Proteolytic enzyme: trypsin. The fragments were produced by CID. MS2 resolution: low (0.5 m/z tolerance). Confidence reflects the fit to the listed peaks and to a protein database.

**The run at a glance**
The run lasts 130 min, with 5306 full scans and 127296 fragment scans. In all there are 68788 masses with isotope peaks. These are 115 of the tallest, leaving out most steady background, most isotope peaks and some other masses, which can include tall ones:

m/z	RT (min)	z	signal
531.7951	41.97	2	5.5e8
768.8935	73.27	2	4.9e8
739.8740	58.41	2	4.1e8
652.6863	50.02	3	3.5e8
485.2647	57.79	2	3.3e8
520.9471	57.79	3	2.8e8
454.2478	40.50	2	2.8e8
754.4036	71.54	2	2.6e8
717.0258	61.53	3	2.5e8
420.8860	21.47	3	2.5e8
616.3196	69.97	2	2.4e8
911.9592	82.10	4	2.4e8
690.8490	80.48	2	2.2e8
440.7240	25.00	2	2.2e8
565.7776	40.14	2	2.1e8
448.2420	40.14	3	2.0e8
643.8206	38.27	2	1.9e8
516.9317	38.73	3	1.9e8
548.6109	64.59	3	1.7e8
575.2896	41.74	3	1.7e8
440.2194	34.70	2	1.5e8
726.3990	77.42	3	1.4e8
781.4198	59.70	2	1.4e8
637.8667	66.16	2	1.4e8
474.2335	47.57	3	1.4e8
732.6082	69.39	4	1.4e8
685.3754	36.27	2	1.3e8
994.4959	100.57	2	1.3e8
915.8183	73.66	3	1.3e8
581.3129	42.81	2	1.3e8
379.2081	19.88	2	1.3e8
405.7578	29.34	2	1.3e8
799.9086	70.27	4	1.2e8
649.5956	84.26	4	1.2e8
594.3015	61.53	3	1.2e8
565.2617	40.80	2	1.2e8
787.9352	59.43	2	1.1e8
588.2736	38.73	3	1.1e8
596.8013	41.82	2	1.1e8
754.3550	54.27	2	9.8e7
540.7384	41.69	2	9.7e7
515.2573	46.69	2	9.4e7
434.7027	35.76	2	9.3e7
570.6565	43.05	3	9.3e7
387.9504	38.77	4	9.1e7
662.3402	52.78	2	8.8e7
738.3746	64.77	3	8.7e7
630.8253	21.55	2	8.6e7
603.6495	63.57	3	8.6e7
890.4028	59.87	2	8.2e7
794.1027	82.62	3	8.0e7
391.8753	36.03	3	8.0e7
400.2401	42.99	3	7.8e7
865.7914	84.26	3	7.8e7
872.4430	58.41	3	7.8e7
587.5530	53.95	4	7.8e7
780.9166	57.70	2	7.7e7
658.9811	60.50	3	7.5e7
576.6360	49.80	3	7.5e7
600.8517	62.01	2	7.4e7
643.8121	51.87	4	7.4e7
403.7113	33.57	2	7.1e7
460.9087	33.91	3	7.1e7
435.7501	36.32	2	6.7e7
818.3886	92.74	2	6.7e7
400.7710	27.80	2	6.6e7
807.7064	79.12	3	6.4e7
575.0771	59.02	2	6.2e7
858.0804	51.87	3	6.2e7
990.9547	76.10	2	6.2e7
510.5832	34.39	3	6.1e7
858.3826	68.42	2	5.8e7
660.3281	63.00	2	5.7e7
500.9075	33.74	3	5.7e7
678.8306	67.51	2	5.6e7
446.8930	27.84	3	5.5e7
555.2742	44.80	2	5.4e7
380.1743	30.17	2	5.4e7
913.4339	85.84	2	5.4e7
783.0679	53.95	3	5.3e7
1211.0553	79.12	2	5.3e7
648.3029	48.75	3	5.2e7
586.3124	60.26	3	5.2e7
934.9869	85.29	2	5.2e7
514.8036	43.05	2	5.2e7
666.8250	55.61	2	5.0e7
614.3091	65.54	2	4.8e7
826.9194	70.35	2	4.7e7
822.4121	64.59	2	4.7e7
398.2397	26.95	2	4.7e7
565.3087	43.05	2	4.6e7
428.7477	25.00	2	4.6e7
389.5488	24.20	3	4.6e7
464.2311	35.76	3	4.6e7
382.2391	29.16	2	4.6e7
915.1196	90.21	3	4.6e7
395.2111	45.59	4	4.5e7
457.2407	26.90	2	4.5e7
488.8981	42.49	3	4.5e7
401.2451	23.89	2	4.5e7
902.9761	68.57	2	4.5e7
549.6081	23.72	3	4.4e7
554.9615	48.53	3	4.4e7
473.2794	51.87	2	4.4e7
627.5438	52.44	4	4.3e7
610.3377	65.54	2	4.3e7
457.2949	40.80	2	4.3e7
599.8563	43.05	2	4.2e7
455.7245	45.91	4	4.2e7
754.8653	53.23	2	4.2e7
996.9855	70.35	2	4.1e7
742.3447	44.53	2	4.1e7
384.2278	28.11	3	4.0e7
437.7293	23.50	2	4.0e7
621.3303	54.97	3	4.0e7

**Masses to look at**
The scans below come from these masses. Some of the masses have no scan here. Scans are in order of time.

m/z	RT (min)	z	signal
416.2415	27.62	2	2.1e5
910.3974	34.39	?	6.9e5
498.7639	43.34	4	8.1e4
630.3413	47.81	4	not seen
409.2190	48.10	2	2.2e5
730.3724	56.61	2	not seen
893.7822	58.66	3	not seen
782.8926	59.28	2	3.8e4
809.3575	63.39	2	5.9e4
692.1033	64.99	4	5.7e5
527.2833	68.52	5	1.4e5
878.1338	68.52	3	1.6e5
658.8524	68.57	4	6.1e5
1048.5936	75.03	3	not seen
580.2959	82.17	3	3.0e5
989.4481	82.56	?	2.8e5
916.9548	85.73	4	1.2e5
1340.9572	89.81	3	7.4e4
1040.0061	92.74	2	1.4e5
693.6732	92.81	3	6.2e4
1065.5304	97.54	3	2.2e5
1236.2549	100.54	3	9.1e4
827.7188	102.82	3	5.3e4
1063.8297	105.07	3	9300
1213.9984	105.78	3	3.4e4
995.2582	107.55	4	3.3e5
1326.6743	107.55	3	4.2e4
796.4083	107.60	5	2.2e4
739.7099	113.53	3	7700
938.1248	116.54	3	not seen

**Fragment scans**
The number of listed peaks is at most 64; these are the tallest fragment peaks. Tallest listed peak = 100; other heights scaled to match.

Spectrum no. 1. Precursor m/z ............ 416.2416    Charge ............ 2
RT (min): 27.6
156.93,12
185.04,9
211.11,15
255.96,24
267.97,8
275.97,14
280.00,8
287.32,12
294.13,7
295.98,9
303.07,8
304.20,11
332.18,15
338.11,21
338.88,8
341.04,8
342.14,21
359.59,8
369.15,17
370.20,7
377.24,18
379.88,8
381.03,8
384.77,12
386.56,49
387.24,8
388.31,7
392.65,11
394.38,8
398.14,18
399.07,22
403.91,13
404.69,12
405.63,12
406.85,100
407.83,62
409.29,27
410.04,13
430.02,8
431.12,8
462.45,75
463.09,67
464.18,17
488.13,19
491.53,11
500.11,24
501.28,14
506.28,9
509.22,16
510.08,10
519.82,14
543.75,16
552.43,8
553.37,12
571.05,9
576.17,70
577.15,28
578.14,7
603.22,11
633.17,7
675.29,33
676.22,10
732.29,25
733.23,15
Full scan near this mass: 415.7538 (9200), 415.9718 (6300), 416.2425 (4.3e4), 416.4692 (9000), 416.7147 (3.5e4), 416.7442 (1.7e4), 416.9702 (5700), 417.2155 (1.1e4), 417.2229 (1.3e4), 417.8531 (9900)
Candidate: VGVIMANK, very high
Fragment matches:
156.93 b2
255.96 b3
332.18 y3
338.11 y6(2+)
369.15 b4
406.85 p-H2O(2+)
463.09 y4
464.18 y4 M+1
500.11 b5
576.17 y5
577.15 y5 M+1
675.29 y6
676.22 y6 M+1
732.29 y7
733.23 y7 M+1

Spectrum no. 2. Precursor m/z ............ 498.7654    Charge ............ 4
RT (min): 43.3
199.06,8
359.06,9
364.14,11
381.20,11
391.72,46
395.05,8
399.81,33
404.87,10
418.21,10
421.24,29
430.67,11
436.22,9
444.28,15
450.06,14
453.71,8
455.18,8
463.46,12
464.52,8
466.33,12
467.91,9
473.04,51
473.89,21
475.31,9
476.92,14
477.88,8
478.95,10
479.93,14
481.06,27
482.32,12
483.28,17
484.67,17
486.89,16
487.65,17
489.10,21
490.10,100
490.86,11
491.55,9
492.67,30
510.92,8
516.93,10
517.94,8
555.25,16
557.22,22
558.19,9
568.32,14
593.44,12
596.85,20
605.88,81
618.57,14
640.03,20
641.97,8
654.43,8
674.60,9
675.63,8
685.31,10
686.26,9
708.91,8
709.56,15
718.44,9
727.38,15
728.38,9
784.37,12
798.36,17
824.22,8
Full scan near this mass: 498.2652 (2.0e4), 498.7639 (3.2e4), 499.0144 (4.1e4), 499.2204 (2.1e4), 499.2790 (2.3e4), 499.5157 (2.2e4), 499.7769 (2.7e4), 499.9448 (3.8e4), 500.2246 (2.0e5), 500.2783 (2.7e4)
Candidate: ERGSC(+57.02)HAVPDTPQILLAK, very high
Fragment matches:
364.14 b6(2+)
391.72 y7(2+)
399.81 b7(2+)
444.28 y4
555.25 b10(2+)
557.22 y5
558.19 y5 M+1
605.88 b11(2+)
654.43 b12(2+)
685.31 y6
718.44 b13(2+)
727.38 b6
728.38 b6 M+1
798.36 b7

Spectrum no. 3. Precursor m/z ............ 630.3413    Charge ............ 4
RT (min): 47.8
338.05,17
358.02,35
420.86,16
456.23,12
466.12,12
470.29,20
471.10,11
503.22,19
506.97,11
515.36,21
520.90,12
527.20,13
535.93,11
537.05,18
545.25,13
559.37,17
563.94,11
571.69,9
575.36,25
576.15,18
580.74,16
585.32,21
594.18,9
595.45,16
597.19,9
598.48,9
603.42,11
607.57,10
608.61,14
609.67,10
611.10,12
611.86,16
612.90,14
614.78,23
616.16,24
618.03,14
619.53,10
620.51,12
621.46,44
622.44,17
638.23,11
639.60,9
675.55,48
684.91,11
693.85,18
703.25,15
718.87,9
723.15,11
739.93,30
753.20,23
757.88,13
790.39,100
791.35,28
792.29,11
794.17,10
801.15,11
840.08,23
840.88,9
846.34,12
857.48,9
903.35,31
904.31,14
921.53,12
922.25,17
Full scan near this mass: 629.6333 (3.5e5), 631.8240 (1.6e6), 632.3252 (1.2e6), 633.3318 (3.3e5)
Candidate: KAPVPALYVTEAEVHAPASQSQPK, very high
Fragment matches:
675.55 y13(2+)
739.93 y14(2+)
790.39 y15(2+)
840.08 y16(2+)
921.53 y17(2+) or b9-H2O

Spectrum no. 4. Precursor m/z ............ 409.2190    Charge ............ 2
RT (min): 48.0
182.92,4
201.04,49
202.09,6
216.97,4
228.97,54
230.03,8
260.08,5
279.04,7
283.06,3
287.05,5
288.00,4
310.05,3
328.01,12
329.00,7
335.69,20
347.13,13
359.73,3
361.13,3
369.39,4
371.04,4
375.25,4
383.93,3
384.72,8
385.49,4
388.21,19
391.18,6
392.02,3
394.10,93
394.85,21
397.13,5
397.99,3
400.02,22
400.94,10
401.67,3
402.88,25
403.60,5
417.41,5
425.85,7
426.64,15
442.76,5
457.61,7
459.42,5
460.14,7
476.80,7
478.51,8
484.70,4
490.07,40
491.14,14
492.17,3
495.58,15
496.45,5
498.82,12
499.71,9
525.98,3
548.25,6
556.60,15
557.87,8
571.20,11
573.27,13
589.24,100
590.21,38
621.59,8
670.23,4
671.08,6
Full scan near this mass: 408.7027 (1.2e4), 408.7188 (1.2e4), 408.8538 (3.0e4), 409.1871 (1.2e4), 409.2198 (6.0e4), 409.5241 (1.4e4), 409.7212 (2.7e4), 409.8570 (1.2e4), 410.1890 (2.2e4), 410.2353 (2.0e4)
Candidate: DLVDDLK, low
Fragment matches:
201.04 a2
228.97 b2
260.08 y2
310.05 b3-H2O
328.01 b3
400.02 p-H2O(2+)
490.07 y4
491.14 y4 M+1
571.20 y5-H2O
589.24 y5
590.21 y5 M+1

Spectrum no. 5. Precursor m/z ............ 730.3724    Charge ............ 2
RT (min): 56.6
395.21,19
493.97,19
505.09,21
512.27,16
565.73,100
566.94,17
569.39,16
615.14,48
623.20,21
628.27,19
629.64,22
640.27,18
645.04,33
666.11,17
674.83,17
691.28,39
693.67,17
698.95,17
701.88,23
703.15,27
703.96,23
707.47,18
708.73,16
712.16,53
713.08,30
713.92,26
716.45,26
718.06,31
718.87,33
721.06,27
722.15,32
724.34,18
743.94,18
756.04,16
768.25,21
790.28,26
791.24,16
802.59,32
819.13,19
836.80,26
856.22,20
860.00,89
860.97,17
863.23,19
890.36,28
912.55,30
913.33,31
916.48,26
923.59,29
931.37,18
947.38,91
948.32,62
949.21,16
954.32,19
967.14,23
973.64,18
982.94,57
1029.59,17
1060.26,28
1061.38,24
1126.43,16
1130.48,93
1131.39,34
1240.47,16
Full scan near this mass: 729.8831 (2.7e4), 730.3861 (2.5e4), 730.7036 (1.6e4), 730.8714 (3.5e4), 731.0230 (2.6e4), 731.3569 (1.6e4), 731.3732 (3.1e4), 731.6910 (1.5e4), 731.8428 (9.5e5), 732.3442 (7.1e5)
Candidate: VTVVLGAQWGDEGK with an M+1 precursor, low
Fragment matches:
505.09 y5
512.27 b5
569.39 b6
640.27 b7
691.28 y6
721.06 p-H2O(2+)
768.25 b8
890.36 y8
947.38 y9
948.32 y9 M+1
954.32 b9
1126.43 b11

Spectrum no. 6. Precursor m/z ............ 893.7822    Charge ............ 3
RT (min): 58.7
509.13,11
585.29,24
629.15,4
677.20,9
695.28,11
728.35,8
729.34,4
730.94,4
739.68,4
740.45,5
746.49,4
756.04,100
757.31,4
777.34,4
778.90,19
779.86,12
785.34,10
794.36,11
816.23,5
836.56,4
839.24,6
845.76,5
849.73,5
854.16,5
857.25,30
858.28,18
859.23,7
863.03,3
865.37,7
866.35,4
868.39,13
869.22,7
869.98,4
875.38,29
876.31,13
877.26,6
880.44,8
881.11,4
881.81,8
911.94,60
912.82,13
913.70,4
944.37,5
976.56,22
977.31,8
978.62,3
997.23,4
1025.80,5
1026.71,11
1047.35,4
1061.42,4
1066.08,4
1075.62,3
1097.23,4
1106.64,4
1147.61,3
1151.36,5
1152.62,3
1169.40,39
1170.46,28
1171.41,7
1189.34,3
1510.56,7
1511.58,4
Candidate: (+42.01)-TEKEVVESPQPPFPGETPQSGLQR, high
Fragment matches:
585.29 b10(2+) or y11(2+)
629.15 b5
728.35 b6
729.34 b6 M+1
756.04 y14(2+) or b13(2+)
785.34 y7
839.24 b7-H2O
857.25 b7
858.28 b7 M+1
868.39 y16(2+) or y8-H2O
911.94 y17(2+)
944.37 b8
976.56 y18(2+)
1025.80 y19(2+)
1075.62 y20(2+)
1169.40 y11 or b10

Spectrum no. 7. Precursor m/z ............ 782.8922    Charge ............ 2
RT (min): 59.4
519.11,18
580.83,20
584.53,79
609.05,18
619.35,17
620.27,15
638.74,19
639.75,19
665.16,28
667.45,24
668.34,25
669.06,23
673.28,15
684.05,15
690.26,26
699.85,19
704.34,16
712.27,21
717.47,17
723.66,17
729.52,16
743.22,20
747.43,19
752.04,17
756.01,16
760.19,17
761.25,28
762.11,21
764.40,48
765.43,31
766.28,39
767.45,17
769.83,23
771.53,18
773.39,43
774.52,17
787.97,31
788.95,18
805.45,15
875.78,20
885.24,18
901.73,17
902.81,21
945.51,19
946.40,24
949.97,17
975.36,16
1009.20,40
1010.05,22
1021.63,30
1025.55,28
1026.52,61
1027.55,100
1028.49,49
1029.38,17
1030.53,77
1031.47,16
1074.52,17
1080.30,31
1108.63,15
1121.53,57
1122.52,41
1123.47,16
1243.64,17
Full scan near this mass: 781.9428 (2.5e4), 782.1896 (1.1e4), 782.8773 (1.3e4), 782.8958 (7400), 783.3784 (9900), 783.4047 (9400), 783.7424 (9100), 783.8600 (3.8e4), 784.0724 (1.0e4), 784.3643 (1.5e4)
Candidate: no confident match

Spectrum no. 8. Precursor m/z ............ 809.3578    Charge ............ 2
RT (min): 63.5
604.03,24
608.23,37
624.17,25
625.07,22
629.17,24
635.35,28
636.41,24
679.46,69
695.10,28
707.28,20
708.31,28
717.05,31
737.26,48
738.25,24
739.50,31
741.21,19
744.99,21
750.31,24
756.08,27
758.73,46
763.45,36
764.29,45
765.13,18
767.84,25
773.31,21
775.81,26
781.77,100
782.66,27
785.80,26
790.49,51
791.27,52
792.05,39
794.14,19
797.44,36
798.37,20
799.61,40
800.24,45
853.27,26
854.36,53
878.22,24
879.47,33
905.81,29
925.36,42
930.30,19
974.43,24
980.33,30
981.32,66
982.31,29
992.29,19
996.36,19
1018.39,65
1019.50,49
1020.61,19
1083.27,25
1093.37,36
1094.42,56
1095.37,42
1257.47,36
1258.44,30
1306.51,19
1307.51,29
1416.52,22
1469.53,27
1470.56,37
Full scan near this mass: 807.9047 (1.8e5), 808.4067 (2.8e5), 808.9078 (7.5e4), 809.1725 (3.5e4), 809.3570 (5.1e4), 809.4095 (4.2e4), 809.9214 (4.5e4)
Candidate: SCTNESAAFVQAMMK, high
Fragment matches:
604.03 b6-H2O
608.23 y5
707.28 y6
764.29 b8
765.13 b8 M+1
800.24 p-H2O(2+)
854.36 y7
925.36 y8
992.29 b10-H2O
996.36 y9
1083.27 y10

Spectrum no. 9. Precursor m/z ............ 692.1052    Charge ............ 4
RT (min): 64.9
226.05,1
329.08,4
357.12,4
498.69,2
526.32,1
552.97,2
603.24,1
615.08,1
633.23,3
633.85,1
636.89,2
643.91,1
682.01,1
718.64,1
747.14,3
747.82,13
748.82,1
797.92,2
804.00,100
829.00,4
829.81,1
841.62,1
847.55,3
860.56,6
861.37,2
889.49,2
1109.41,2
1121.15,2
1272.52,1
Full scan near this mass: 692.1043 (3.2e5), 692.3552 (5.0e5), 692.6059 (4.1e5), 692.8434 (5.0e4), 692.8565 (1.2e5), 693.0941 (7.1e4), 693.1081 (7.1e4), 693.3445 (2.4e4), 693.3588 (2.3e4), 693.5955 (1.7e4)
Candidate: VSGLPAPDVSWYLN(+0.98)GRPVQSDELHK, moderate / VSGLPAPDVSWYLNGRPVQ(+0.98)SDELHK, very low
Fragment matches under the best match:
329.08 a4
357.12 b4
498.69 y13(3+)
633.23 y11(2+)
636.89 b12(2+)
747.14 y13(2+)
804.00 y21(3+)
829.00 y14(2+)
860.56 y23(3+)
889.49 y24(3+)
1272.52 b12

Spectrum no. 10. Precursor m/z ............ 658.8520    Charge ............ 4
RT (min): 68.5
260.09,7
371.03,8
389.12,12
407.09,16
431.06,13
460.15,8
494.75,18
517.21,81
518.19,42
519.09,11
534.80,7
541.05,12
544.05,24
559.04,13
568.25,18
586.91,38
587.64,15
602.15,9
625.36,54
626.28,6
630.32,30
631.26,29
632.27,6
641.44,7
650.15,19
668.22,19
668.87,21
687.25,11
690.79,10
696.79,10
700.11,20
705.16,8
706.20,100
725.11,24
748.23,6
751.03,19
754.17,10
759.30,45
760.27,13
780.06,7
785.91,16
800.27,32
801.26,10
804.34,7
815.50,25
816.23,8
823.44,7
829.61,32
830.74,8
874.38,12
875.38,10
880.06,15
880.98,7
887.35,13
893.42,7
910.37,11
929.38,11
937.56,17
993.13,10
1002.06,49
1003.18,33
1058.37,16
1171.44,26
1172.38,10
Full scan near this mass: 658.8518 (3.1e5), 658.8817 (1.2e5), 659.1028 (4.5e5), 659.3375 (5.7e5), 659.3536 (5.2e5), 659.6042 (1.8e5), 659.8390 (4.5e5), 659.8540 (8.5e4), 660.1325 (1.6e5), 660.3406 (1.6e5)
Candidate: VFHILDKDKSGFIEEDELGSILK, very high
Fragment matches:
260.09 y2
460.15 y4
517.21 y5
544.05 b14(3+)
586.91 b15(3+)
625.36 b16(3+)
630.32 y6
696.79 y12(2+)
706.20 b18(3+)
751.03 b13(2+)
754.17 b20(3+)
759.30 y7
760.27 y7 M+1
815.50 b14(2+)
829.61 b22(3+)
874.38 y8
880.06 b15(2+)
937.56 b16(2+)
1002.06 b17(2+)
1058.37 b18(2+)

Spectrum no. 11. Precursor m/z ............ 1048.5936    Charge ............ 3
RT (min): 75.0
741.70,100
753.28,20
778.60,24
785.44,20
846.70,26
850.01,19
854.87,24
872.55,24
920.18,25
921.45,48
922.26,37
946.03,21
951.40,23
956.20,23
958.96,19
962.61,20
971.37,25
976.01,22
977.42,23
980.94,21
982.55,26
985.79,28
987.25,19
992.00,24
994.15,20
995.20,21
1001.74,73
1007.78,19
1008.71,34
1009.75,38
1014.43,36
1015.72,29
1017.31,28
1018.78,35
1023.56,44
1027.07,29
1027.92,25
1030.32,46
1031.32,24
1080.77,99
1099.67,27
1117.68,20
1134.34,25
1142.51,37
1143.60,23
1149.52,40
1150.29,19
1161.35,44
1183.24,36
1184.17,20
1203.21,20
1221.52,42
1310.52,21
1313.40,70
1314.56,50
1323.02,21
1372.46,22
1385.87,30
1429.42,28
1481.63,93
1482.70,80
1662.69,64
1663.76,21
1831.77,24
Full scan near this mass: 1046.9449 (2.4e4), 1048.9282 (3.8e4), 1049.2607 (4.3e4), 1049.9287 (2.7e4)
Candidate: VQDVPAPAPAPVPAPALAPAPVPVPAPTPVPSR, high
Fragment matches:
753.28 y7
921.45 y9
1001.74 y21(2+)
1014.43 b22(2+)
1099.67 y23(2+)
1117.68 y11
1142.51 b12
1143.60 b12 M+1
1183.24 y25(2+)
1221.52 b13-H2O
1310.52 b14
1313.40 y13
1314.56 y13 M+1
1481.63 y15
1482.70 y15 M+1
1662.69 b18
1663.76 b18 M+1

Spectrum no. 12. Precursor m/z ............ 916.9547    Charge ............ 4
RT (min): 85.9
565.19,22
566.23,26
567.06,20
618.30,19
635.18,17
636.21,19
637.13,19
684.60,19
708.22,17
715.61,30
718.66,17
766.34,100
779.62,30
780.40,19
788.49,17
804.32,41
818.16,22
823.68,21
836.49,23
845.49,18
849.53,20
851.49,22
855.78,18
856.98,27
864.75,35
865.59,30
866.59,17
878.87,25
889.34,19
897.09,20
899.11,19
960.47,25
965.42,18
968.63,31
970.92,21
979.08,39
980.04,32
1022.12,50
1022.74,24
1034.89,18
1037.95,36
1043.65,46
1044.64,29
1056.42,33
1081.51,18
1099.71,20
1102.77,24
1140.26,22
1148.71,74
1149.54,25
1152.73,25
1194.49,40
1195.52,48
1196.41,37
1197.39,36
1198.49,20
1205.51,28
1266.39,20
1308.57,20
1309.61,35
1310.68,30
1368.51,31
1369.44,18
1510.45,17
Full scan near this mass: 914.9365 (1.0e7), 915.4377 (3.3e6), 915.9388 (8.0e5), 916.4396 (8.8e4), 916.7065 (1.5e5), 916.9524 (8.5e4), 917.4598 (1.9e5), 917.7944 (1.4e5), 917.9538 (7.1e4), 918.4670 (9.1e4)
Candidate: GMNALHVLEMSANPLENNGIEPGAFEGVTVFHIR with an M+1 precursor, low / GMNALHVLEMSAN(+0.98)PLENNGIEPGAFEGVTVFHIR, very low / GMNALHVLEMSANPLENN(+0.98)GIEPGAFEGVTVFHIR, very low
Fragment matches under the best match:
715.61 y13(2+)
766.34 y21(3+)
804.32 y22(3+)
836.49 b8
856.98 y24(3+)
965.42 b9
968.63 b18(2+)
979.08 y18(2+)
1043.65 y19(2+)
1148.71 y21(2+)
1195.52 b23(2+)
1205.51 y22(2+)
1368.51 b13 or b26(2+)

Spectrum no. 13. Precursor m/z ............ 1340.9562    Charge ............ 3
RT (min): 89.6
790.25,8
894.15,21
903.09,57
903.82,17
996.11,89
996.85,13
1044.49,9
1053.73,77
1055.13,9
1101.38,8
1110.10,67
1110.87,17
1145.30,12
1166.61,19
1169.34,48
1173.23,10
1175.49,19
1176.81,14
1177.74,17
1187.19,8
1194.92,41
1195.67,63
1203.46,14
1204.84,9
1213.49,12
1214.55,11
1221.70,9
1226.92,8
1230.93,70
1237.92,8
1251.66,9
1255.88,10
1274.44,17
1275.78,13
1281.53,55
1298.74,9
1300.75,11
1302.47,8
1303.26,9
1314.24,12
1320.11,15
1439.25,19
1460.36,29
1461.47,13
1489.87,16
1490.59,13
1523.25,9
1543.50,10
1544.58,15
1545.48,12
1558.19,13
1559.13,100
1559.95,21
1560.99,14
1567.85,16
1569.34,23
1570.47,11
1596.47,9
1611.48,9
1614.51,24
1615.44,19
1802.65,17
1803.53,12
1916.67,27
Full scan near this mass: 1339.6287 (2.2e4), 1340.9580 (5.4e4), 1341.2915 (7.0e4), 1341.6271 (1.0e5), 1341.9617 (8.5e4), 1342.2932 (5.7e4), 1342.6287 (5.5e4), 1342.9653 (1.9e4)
Candidate: (-17.03)-QAIDDDC(+57.02)NQTGQMTAGLLDWPQGTFASQVTLEGDKVK, high
Fragment matches:
790.25 y15(2+)
903.09 y17(2+)
996.11 y18(2+)
1053.73 y19(2+)
1110.10 y20(2+)
1166.61 y21(2+)
1194.92 y22(2+)
1203.46 y11
1221.70 b22(2+) or y23-H2O(2+)
1230.93 y23(2+)
1274.44 y12
1281.53 y24(2+)
1300.75 b24(2+)
1439.25 y27(2+)
1460.36 b13
1461.47 b13 M+1
1489.87 y28(2+)
1543.50 b14-H2O
1614.51 b15-H2O
1615.44 b15-H2O M+1
1802.65 b17
1803.53 b17 M+1

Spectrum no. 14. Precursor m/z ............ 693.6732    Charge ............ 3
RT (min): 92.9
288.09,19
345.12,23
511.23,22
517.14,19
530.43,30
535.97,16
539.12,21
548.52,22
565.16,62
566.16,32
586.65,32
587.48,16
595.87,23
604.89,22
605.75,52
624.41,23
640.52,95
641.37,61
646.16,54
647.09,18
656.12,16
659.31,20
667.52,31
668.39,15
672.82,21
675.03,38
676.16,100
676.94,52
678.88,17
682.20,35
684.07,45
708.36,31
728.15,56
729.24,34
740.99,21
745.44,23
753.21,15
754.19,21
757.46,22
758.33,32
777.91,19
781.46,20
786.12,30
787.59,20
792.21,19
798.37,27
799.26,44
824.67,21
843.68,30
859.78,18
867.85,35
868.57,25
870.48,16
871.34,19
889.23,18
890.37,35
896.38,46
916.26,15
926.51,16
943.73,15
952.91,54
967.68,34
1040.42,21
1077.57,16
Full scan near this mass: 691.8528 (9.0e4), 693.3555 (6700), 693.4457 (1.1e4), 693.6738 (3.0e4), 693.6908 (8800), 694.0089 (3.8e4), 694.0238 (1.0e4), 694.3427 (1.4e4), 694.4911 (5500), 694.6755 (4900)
Candidate: C(+57.02)FLDSMATLGLAAYGYGIR, high
Fragment matches:
288.09 y2
345.12 y3
511.23 b9-H2O(2+)
535.97 b4
548.52 b10(2+)
565.16 y5
605.75 b11(2+)
640.52 b12(2+)
676.16 b13(2+)
728.15 y6
729.24 y6 M+1
754.19 b6
758.33 b14(2+)
786.12 b15(2+)
799.26 y7
867.85 b16(2+)
870.48 y8
896.38 b17(2+)
952.91 b18(2+)
1040.42 y10

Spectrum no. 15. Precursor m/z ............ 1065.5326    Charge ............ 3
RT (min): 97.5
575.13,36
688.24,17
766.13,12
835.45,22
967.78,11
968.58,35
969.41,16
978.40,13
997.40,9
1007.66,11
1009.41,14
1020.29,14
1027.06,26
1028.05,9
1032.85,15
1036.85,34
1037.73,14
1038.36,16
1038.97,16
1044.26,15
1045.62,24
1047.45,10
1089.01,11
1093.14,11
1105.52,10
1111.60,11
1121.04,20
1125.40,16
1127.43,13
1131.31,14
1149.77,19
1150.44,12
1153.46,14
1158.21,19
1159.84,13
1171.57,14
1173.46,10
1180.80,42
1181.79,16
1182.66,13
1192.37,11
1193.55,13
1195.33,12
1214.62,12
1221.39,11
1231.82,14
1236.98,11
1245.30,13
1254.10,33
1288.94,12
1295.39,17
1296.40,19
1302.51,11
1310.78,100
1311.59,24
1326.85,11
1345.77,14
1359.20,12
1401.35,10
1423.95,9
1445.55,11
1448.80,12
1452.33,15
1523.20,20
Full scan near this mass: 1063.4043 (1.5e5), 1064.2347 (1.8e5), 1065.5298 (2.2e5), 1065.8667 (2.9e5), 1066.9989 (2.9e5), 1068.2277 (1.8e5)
Candidate: LDYLDLYLIHWPQGFQSGNVFLPTDDK, very high
Fragment matches:
575.13 y5
688.24 y6
835.45 y7
968.58 y17(2+)
1009.41 b8
1036.85 y18(2+)
1045.62 b17(2+)
1105.52 y10
1131.31 b19(2+)
1180.80 b20(2+)
1192.37 y11
1231.82 y21(2+)
1254.10 b21(2+)
1310.78 b22(2+)
1345.77 y23(2+)
1359.20 b23(2+)
1445.55 b11

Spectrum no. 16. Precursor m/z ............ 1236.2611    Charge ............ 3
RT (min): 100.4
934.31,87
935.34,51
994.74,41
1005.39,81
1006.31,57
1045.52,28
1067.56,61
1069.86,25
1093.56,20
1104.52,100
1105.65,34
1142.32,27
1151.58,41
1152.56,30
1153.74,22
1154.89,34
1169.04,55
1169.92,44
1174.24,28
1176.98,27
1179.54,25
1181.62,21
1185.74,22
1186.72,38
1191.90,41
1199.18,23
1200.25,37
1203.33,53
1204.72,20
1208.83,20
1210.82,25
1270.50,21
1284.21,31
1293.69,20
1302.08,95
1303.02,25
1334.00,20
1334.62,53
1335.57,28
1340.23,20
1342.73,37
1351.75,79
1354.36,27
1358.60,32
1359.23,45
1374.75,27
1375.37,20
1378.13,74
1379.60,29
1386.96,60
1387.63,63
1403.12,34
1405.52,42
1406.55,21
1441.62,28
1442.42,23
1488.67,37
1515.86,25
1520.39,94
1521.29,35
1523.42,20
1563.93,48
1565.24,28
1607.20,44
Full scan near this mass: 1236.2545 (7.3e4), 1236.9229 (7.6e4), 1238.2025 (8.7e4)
Candidate: DSYGASSPWCDYQLRPNFTIAMVVAPELFTAEK, high
Fragment matches:
934.31 y8
935.34 y8 M+1
1005.39 y9
1006.31 y9 M+1
1067.56 y19(2+)
1104.52 y10
1105.65 y10 M+1
1142.32 b20-H2O(2+)
1151.58 b20(2+)
1169.04 y31(3+) or b11
1203.33 y11
1302.08 b23(2+)
1334.62 y12
1335.57 y12 M+1
1351.75 b24(2+)
1386.96 b25(2+)
1405.52 y13
1406.55 y13 M+1
1520.39 y26(2+)
1563.93 y27(2+)
1607.20 y28(2+)

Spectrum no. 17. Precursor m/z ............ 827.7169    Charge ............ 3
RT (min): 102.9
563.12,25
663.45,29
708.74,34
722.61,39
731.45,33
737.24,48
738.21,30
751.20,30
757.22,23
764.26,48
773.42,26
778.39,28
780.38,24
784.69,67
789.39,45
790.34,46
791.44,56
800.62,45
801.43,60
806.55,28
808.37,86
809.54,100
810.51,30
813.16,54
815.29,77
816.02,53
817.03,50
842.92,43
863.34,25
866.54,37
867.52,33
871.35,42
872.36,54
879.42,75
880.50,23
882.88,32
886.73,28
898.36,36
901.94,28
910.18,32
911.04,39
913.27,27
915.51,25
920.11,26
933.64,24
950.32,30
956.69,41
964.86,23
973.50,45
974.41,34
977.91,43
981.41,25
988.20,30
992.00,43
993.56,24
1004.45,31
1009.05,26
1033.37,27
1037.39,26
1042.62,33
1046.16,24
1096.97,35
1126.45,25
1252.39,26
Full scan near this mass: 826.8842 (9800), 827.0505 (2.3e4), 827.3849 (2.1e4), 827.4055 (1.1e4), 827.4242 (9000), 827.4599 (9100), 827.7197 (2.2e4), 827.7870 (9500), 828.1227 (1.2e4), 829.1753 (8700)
Candidate: FDVEFVDEGSTSMDLFEAWKK with an M+1 precursor, low
Fragment matches:
563.12 b10(2+)
737.24 b6
738.21 b6 M+1
780.38 b14(2+)
808.37 y6
815.29 y14(2+)
872.36 y15(2+)
981.41 b8

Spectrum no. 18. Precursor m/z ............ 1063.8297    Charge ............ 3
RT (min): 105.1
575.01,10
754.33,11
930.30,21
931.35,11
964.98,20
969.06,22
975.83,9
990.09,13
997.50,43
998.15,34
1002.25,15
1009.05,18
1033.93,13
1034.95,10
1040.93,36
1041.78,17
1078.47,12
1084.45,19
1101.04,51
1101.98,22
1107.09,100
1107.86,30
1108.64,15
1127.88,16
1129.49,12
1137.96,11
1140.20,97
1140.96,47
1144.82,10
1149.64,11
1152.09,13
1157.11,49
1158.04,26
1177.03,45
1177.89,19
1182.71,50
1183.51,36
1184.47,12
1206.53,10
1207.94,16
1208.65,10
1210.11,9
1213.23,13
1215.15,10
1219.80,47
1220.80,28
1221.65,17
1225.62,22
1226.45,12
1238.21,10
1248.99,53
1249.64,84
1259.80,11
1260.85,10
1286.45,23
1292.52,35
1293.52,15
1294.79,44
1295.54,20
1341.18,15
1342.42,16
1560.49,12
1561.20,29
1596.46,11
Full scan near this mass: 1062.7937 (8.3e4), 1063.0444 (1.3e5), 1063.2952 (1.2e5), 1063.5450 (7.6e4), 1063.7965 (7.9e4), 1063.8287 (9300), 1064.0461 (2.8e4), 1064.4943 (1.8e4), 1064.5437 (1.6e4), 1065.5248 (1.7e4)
Candidate: not identified

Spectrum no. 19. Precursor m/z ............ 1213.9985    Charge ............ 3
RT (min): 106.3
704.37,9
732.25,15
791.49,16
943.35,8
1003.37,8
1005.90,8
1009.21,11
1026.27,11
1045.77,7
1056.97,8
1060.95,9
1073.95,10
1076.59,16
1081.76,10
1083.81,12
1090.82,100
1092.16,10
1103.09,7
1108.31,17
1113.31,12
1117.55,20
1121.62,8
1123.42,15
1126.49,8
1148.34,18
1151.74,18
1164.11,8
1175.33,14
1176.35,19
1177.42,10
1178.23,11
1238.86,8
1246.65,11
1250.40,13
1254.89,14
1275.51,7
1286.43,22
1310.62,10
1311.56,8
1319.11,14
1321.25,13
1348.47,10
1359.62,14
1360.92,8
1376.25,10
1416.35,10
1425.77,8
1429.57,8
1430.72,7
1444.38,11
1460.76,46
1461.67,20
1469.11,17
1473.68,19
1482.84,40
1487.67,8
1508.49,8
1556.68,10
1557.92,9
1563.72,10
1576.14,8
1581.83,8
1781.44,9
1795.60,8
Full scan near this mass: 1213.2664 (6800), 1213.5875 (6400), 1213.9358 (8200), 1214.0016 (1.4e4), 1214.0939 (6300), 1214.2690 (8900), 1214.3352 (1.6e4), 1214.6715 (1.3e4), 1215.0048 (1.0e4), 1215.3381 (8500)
Candidate: ITVNTFPPQVHLLPPPSEELALNELVSLTCLVR, high
Fragment matches:
704.37 y6
791.49 y7
1003.37 y9
1090.82 y20(2+)
1246.65 y11
1254.89 b23(2+)
1319.11 b24(2+)
1359.62 y12
1416.35 b26-H2O(2+)
1460.76 b13
1461.67 b13 M+1
1469.11 b27(2+)
1482.84 y27(2+)
1556.68 y28(2+)
1576.14 b29(2+)

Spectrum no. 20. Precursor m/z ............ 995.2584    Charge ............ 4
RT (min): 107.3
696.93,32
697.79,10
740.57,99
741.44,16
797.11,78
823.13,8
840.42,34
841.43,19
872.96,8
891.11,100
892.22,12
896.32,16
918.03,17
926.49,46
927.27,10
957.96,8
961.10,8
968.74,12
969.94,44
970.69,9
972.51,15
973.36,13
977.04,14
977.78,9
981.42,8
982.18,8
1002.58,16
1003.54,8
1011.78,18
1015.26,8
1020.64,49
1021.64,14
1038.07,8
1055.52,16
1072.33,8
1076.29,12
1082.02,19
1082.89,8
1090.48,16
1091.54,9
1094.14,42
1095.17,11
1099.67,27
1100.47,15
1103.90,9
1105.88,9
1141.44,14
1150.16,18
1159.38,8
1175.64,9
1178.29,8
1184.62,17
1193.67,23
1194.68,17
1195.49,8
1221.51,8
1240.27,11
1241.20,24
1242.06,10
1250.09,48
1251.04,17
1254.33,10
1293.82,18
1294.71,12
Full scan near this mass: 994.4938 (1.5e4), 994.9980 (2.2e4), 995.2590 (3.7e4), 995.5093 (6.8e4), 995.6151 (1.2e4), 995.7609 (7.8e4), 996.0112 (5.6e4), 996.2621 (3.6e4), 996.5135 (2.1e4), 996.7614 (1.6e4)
Candidate: LFDQFFGEHLLESDLFSTATSLSPFYLRPPSFLR, high
Fragment matches:
696.93 y11(2+)
740.57 y12(2+)
797.11 y13(2+)
891.11 y15(2+)
926.49 y16(2+)
969.94 b16(2+)
977.04 y17(2+)
1020.64 y18(2+)
1094.14 y19(2+)
1099.67 b19(2+)
1150.16 b20(2+)
1193.67 b21(2+)
1250.09 b22(2+)
1293.82 b23(2+)

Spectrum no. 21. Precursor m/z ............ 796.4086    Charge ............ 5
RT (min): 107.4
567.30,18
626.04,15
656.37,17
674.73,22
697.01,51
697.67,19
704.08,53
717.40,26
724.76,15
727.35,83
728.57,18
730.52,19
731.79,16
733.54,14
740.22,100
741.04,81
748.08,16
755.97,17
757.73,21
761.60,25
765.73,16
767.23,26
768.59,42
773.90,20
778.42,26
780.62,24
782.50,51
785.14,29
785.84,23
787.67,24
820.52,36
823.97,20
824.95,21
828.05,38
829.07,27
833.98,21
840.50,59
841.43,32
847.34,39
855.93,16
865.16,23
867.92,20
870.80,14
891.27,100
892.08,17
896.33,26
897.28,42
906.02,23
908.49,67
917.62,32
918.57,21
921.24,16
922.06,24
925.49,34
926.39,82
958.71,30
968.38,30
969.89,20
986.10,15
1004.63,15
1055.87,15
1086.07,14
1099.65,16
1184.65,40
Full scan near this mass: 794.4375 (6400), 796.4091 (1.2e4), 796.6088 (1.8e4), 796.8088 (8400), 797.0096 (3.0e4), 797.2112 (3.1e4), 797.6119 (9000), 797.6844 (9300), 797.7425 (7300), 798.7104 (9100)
Candidate: LFDQFFGEHLLESDLFSTATSLSPFYLRPPSFLR, high
Fragment matches:
697.01 y11(2+)
782.50 b13(2+)
1099.65 b19(2+)

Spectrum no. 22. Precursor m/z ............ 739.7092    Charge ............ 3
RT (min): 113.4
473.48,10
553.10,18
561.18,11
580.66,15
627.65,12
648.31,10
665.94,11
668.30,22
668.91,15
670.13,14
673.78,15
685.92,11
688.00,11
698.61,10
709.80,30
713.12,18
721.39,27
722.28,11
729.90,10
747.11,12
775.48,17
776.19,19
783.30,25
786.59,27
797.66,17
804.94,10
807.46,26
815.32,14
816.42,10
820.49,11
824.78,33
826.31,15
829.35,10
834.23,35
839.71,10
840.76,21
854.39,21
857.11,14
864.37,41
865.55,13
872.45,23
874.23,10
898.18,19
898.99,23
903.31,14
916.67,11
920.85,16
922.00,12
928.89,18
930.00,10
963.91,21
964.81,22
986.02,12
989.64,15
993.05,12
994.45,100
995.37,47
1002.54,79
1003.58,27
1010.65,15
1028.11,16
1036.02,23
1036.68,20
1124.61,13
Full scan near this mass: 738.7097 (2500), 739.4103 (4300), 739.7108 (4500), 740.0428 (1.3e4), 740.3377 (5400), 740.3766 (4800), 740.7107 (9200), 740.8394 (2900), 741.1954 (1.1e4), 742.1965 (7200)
Candidate: NVFLSPMSISSALAMVFM(+15.99)GAK, low / NVFLSPM(+15.99)SISSALAMVFMGAK, very low / NVFLSPMSISSALAM(+15.99)VFMGAK, very low
Fragment matches under the best match:
561.18 b5
668.30 y6
709.80 b14(2+)
775.48 b15(2+)
824.78 b16(2+)
872.45 y17(2+)
928.89 y18(2+)
989.64 b9
1002.54 y19(2+)
1036.02 b20(2+)

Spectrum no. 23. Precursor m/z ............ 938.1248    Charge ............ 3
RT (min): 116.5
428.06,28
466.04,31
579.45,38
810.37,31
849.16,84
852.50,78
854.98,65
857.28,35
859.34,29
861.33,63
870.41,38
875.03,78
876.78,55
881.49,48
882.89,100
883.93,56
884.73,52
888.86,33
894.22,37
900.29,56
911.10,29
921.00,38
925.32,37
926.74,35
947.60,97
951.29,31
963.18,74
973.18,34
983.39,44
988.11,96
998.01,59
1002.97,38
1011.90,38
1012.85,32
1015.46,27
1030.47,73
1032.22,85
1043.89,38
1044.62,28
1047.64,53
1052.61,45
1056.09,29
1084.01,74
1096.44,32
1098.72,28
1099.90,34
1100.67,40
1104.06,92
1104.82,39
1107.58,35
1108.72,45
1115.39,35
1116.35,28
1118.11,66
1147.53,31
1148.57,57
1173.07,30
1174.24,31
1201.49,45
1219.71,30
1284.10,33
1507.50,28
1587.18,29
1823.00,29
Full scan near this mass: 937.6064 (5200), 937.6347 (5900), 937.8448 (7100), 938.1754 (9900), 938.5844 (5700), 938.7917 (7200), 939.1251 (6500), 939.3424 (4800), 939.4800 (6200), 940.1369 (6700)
Candidate: no reliable match

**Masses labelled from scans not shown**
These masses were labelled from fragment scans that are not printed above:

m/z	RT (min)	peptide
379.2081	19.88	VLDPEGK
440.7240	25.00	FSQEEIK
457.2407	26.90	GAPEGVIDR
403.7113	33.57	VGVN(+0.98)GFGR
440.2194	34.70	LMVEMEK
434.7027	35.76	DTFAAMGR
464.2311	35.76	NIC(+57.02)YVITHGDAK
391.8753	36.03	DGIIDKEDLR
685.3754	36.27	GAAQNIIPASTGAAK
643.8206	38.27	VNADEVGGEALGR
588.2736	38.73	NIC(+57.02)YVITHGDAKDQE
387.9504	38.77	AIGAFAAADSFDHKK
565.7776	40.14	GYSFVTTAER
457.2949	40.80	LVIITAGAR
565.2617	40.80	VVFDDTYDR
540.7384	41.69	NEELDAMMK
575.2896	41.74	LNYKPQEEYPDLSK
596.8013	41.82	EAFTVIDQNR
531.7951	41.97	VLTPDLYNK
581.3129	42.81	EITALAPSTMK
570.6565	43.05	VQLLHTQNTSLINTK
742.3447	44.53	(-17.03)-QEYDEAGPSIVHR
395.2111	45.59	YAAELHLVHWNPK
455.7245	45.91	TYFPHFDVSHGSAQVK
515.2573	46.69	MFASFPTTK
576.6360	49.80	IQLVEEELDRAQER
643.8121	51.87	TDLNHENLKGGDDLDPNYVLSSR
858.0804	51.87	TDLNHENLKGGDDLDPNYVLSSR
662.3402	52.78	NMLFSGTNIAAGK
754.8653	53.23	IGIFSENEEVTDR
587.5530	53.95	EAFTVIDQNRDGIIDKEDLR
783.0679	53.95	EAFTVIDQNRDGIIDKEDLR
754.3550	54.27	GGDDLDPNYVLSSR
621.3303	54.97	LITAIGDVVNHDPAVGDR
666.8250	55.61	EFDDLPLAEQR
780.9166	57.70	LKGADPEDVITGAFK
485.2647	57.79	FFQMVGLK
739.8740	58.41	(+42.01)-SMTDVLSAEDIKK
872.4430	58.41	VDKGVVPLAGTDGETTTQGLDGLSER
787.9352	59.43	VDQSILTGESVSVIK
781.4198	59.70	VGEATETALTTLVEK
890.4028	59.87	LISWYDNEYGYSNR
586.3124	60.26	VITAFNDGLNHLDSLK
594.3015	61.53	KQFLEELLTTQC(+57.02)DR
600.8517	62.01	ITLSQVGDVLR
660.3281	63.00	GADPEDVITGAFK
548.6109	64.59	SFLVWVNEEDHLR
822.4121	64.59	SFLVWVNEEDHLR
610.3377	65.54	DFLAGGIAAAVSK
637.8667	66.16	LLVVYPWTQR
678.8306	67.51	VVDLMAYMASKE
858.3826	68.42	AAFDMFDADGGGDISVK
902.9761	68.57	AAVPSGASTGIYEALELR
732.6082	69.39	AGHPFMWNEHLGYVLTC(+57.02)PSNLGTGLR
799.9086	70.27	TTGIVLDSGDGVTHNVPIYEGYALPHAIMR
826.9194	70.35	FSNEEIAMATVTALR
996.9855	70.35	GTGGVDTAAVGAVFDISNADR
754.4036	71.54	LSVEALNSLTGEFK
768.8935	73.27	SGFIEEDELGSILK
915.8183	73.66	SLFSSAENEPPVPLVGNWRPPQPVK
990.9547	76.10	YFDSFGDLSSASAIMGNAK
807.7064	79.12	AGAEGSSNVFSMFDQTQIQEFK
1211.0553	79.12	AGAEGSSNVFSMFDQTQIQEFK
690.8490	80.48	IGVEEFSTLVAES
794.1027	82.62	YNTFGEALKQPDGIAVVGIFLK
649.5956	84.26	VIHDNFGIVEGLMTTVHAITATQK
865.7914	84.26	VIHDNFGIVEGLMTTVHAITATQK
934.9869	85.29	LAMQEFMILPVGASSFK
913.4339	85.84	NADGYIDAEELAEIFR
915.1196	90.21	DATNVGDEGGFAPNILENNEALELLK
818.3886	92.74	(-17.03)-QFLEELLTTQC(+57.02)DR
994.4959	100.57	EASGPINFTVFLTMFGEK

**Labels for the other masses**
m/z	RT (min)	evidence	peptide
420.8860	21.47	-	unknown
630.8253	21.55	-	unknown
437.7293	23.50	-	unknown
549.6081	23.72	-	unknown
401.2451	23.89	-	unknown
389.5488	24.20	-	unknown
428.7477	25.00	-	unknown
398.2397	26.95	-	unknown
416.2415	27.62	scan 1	VGVIMANK
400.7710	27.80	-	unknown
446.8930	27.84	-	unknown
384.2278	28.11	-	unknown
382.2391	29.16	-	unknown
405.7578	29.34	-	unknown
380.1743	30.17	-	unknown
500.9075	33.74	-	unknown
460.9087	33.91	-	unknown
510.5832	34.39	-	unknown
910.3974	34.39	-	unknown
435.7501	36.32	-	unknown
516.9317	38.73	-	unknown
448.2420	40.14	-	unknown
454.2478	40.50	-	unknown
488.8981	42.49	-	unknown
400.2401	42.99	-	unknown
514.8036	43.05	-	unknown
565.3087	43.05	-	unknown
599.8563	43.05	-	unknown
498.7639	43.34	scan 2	ERGSC(+57.02)HAVPDTPQILLAK
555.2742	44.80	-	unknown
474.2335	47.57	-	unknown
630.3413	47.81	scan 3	KAPVPALYVTEAEVHAPASQSQPK
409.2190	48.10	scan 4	DLVDDLK (only a guess)
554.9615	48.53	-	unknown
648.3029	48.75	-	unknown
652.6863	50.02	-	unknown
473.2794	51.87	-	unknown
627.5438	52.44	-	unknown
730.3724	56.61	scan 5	VTVVLGAQWGDEGK with an M+1 precursor (only a guess)
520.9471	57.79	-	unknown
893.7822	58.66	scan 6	(+42.01)-TEKEVVESPQPPFPGETPQSGLQR
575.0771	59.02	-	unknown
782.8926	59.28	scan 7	unknown
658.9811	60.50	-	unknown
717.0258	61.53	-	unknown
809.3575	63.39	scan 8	SCTNESAAFVQAMMK
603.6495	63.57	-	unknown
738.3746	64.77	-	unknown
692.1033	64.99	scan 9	VSGLPAPDVSWYLN(+0.98)GRPVQSDELHK (site uncertain)
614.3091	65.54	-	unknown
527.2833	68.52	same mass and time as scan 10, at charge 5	VFHILDKDKSGFIEEDELGSILK
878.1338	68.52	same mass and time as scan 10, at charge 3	VFHILDKDKSGFIEEDELGSILK
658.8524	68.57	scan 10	VFHILDKDKSGFIEEDELGSILK
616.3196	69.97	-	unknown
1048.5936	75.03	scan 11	VQDVPAPAPAPVPAPALAPAPVPVPAPTPVPSR
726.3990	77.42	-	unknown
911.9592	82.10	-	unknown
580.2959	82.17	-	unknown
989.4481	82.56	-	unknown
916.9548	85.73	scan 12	GMNALHVLEMSANPLENNGIEPGAFEGVTVFHIR with an M+1 precursor (uncertain)
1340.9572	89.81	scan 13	(-17.03)-QAIDDDC(+57.02)NQTGQMTAGLLDWPQGTFASQVTLEGDKVK
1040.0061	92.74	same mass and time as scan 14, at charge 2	C(+57.02)FLDSMATLGLAAYGYGIR
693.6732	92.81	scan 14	C(+57.02)FLDSMATLGLAAYGYGIR
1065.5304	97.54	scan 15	LDYLDLYLIHWPQGFQSGNVFLPTDDK
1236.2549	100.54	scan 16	DSYGASSPWCDYQLRPNFTIAMVVAPELFTAEK
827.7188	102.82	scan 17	FDVEFVDEGSTSMDLFEAWKK with an M+1 precursor (uncertain)
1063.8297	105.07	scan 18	unknown
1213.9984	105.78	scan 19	ITVNTFPPQVHLLPPPSEELALNELVSLTCLVR
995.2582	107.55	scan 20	LFDQFFGEHLLESDLFSTATSLSPFYLRPPSFLR
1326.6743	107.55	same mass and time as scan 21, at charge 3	LFDQFFGEHLLESDLFSTATSLSPFYLRPPSFLR
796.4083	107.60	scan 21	LFDQFFGEHLLESDLFSTATSLSPFYLRPPSFLR
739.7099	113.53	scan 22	NVFLSPMSISSALAMVFM(+15.99)GAK (site uncertain)
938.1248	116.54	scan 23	unknown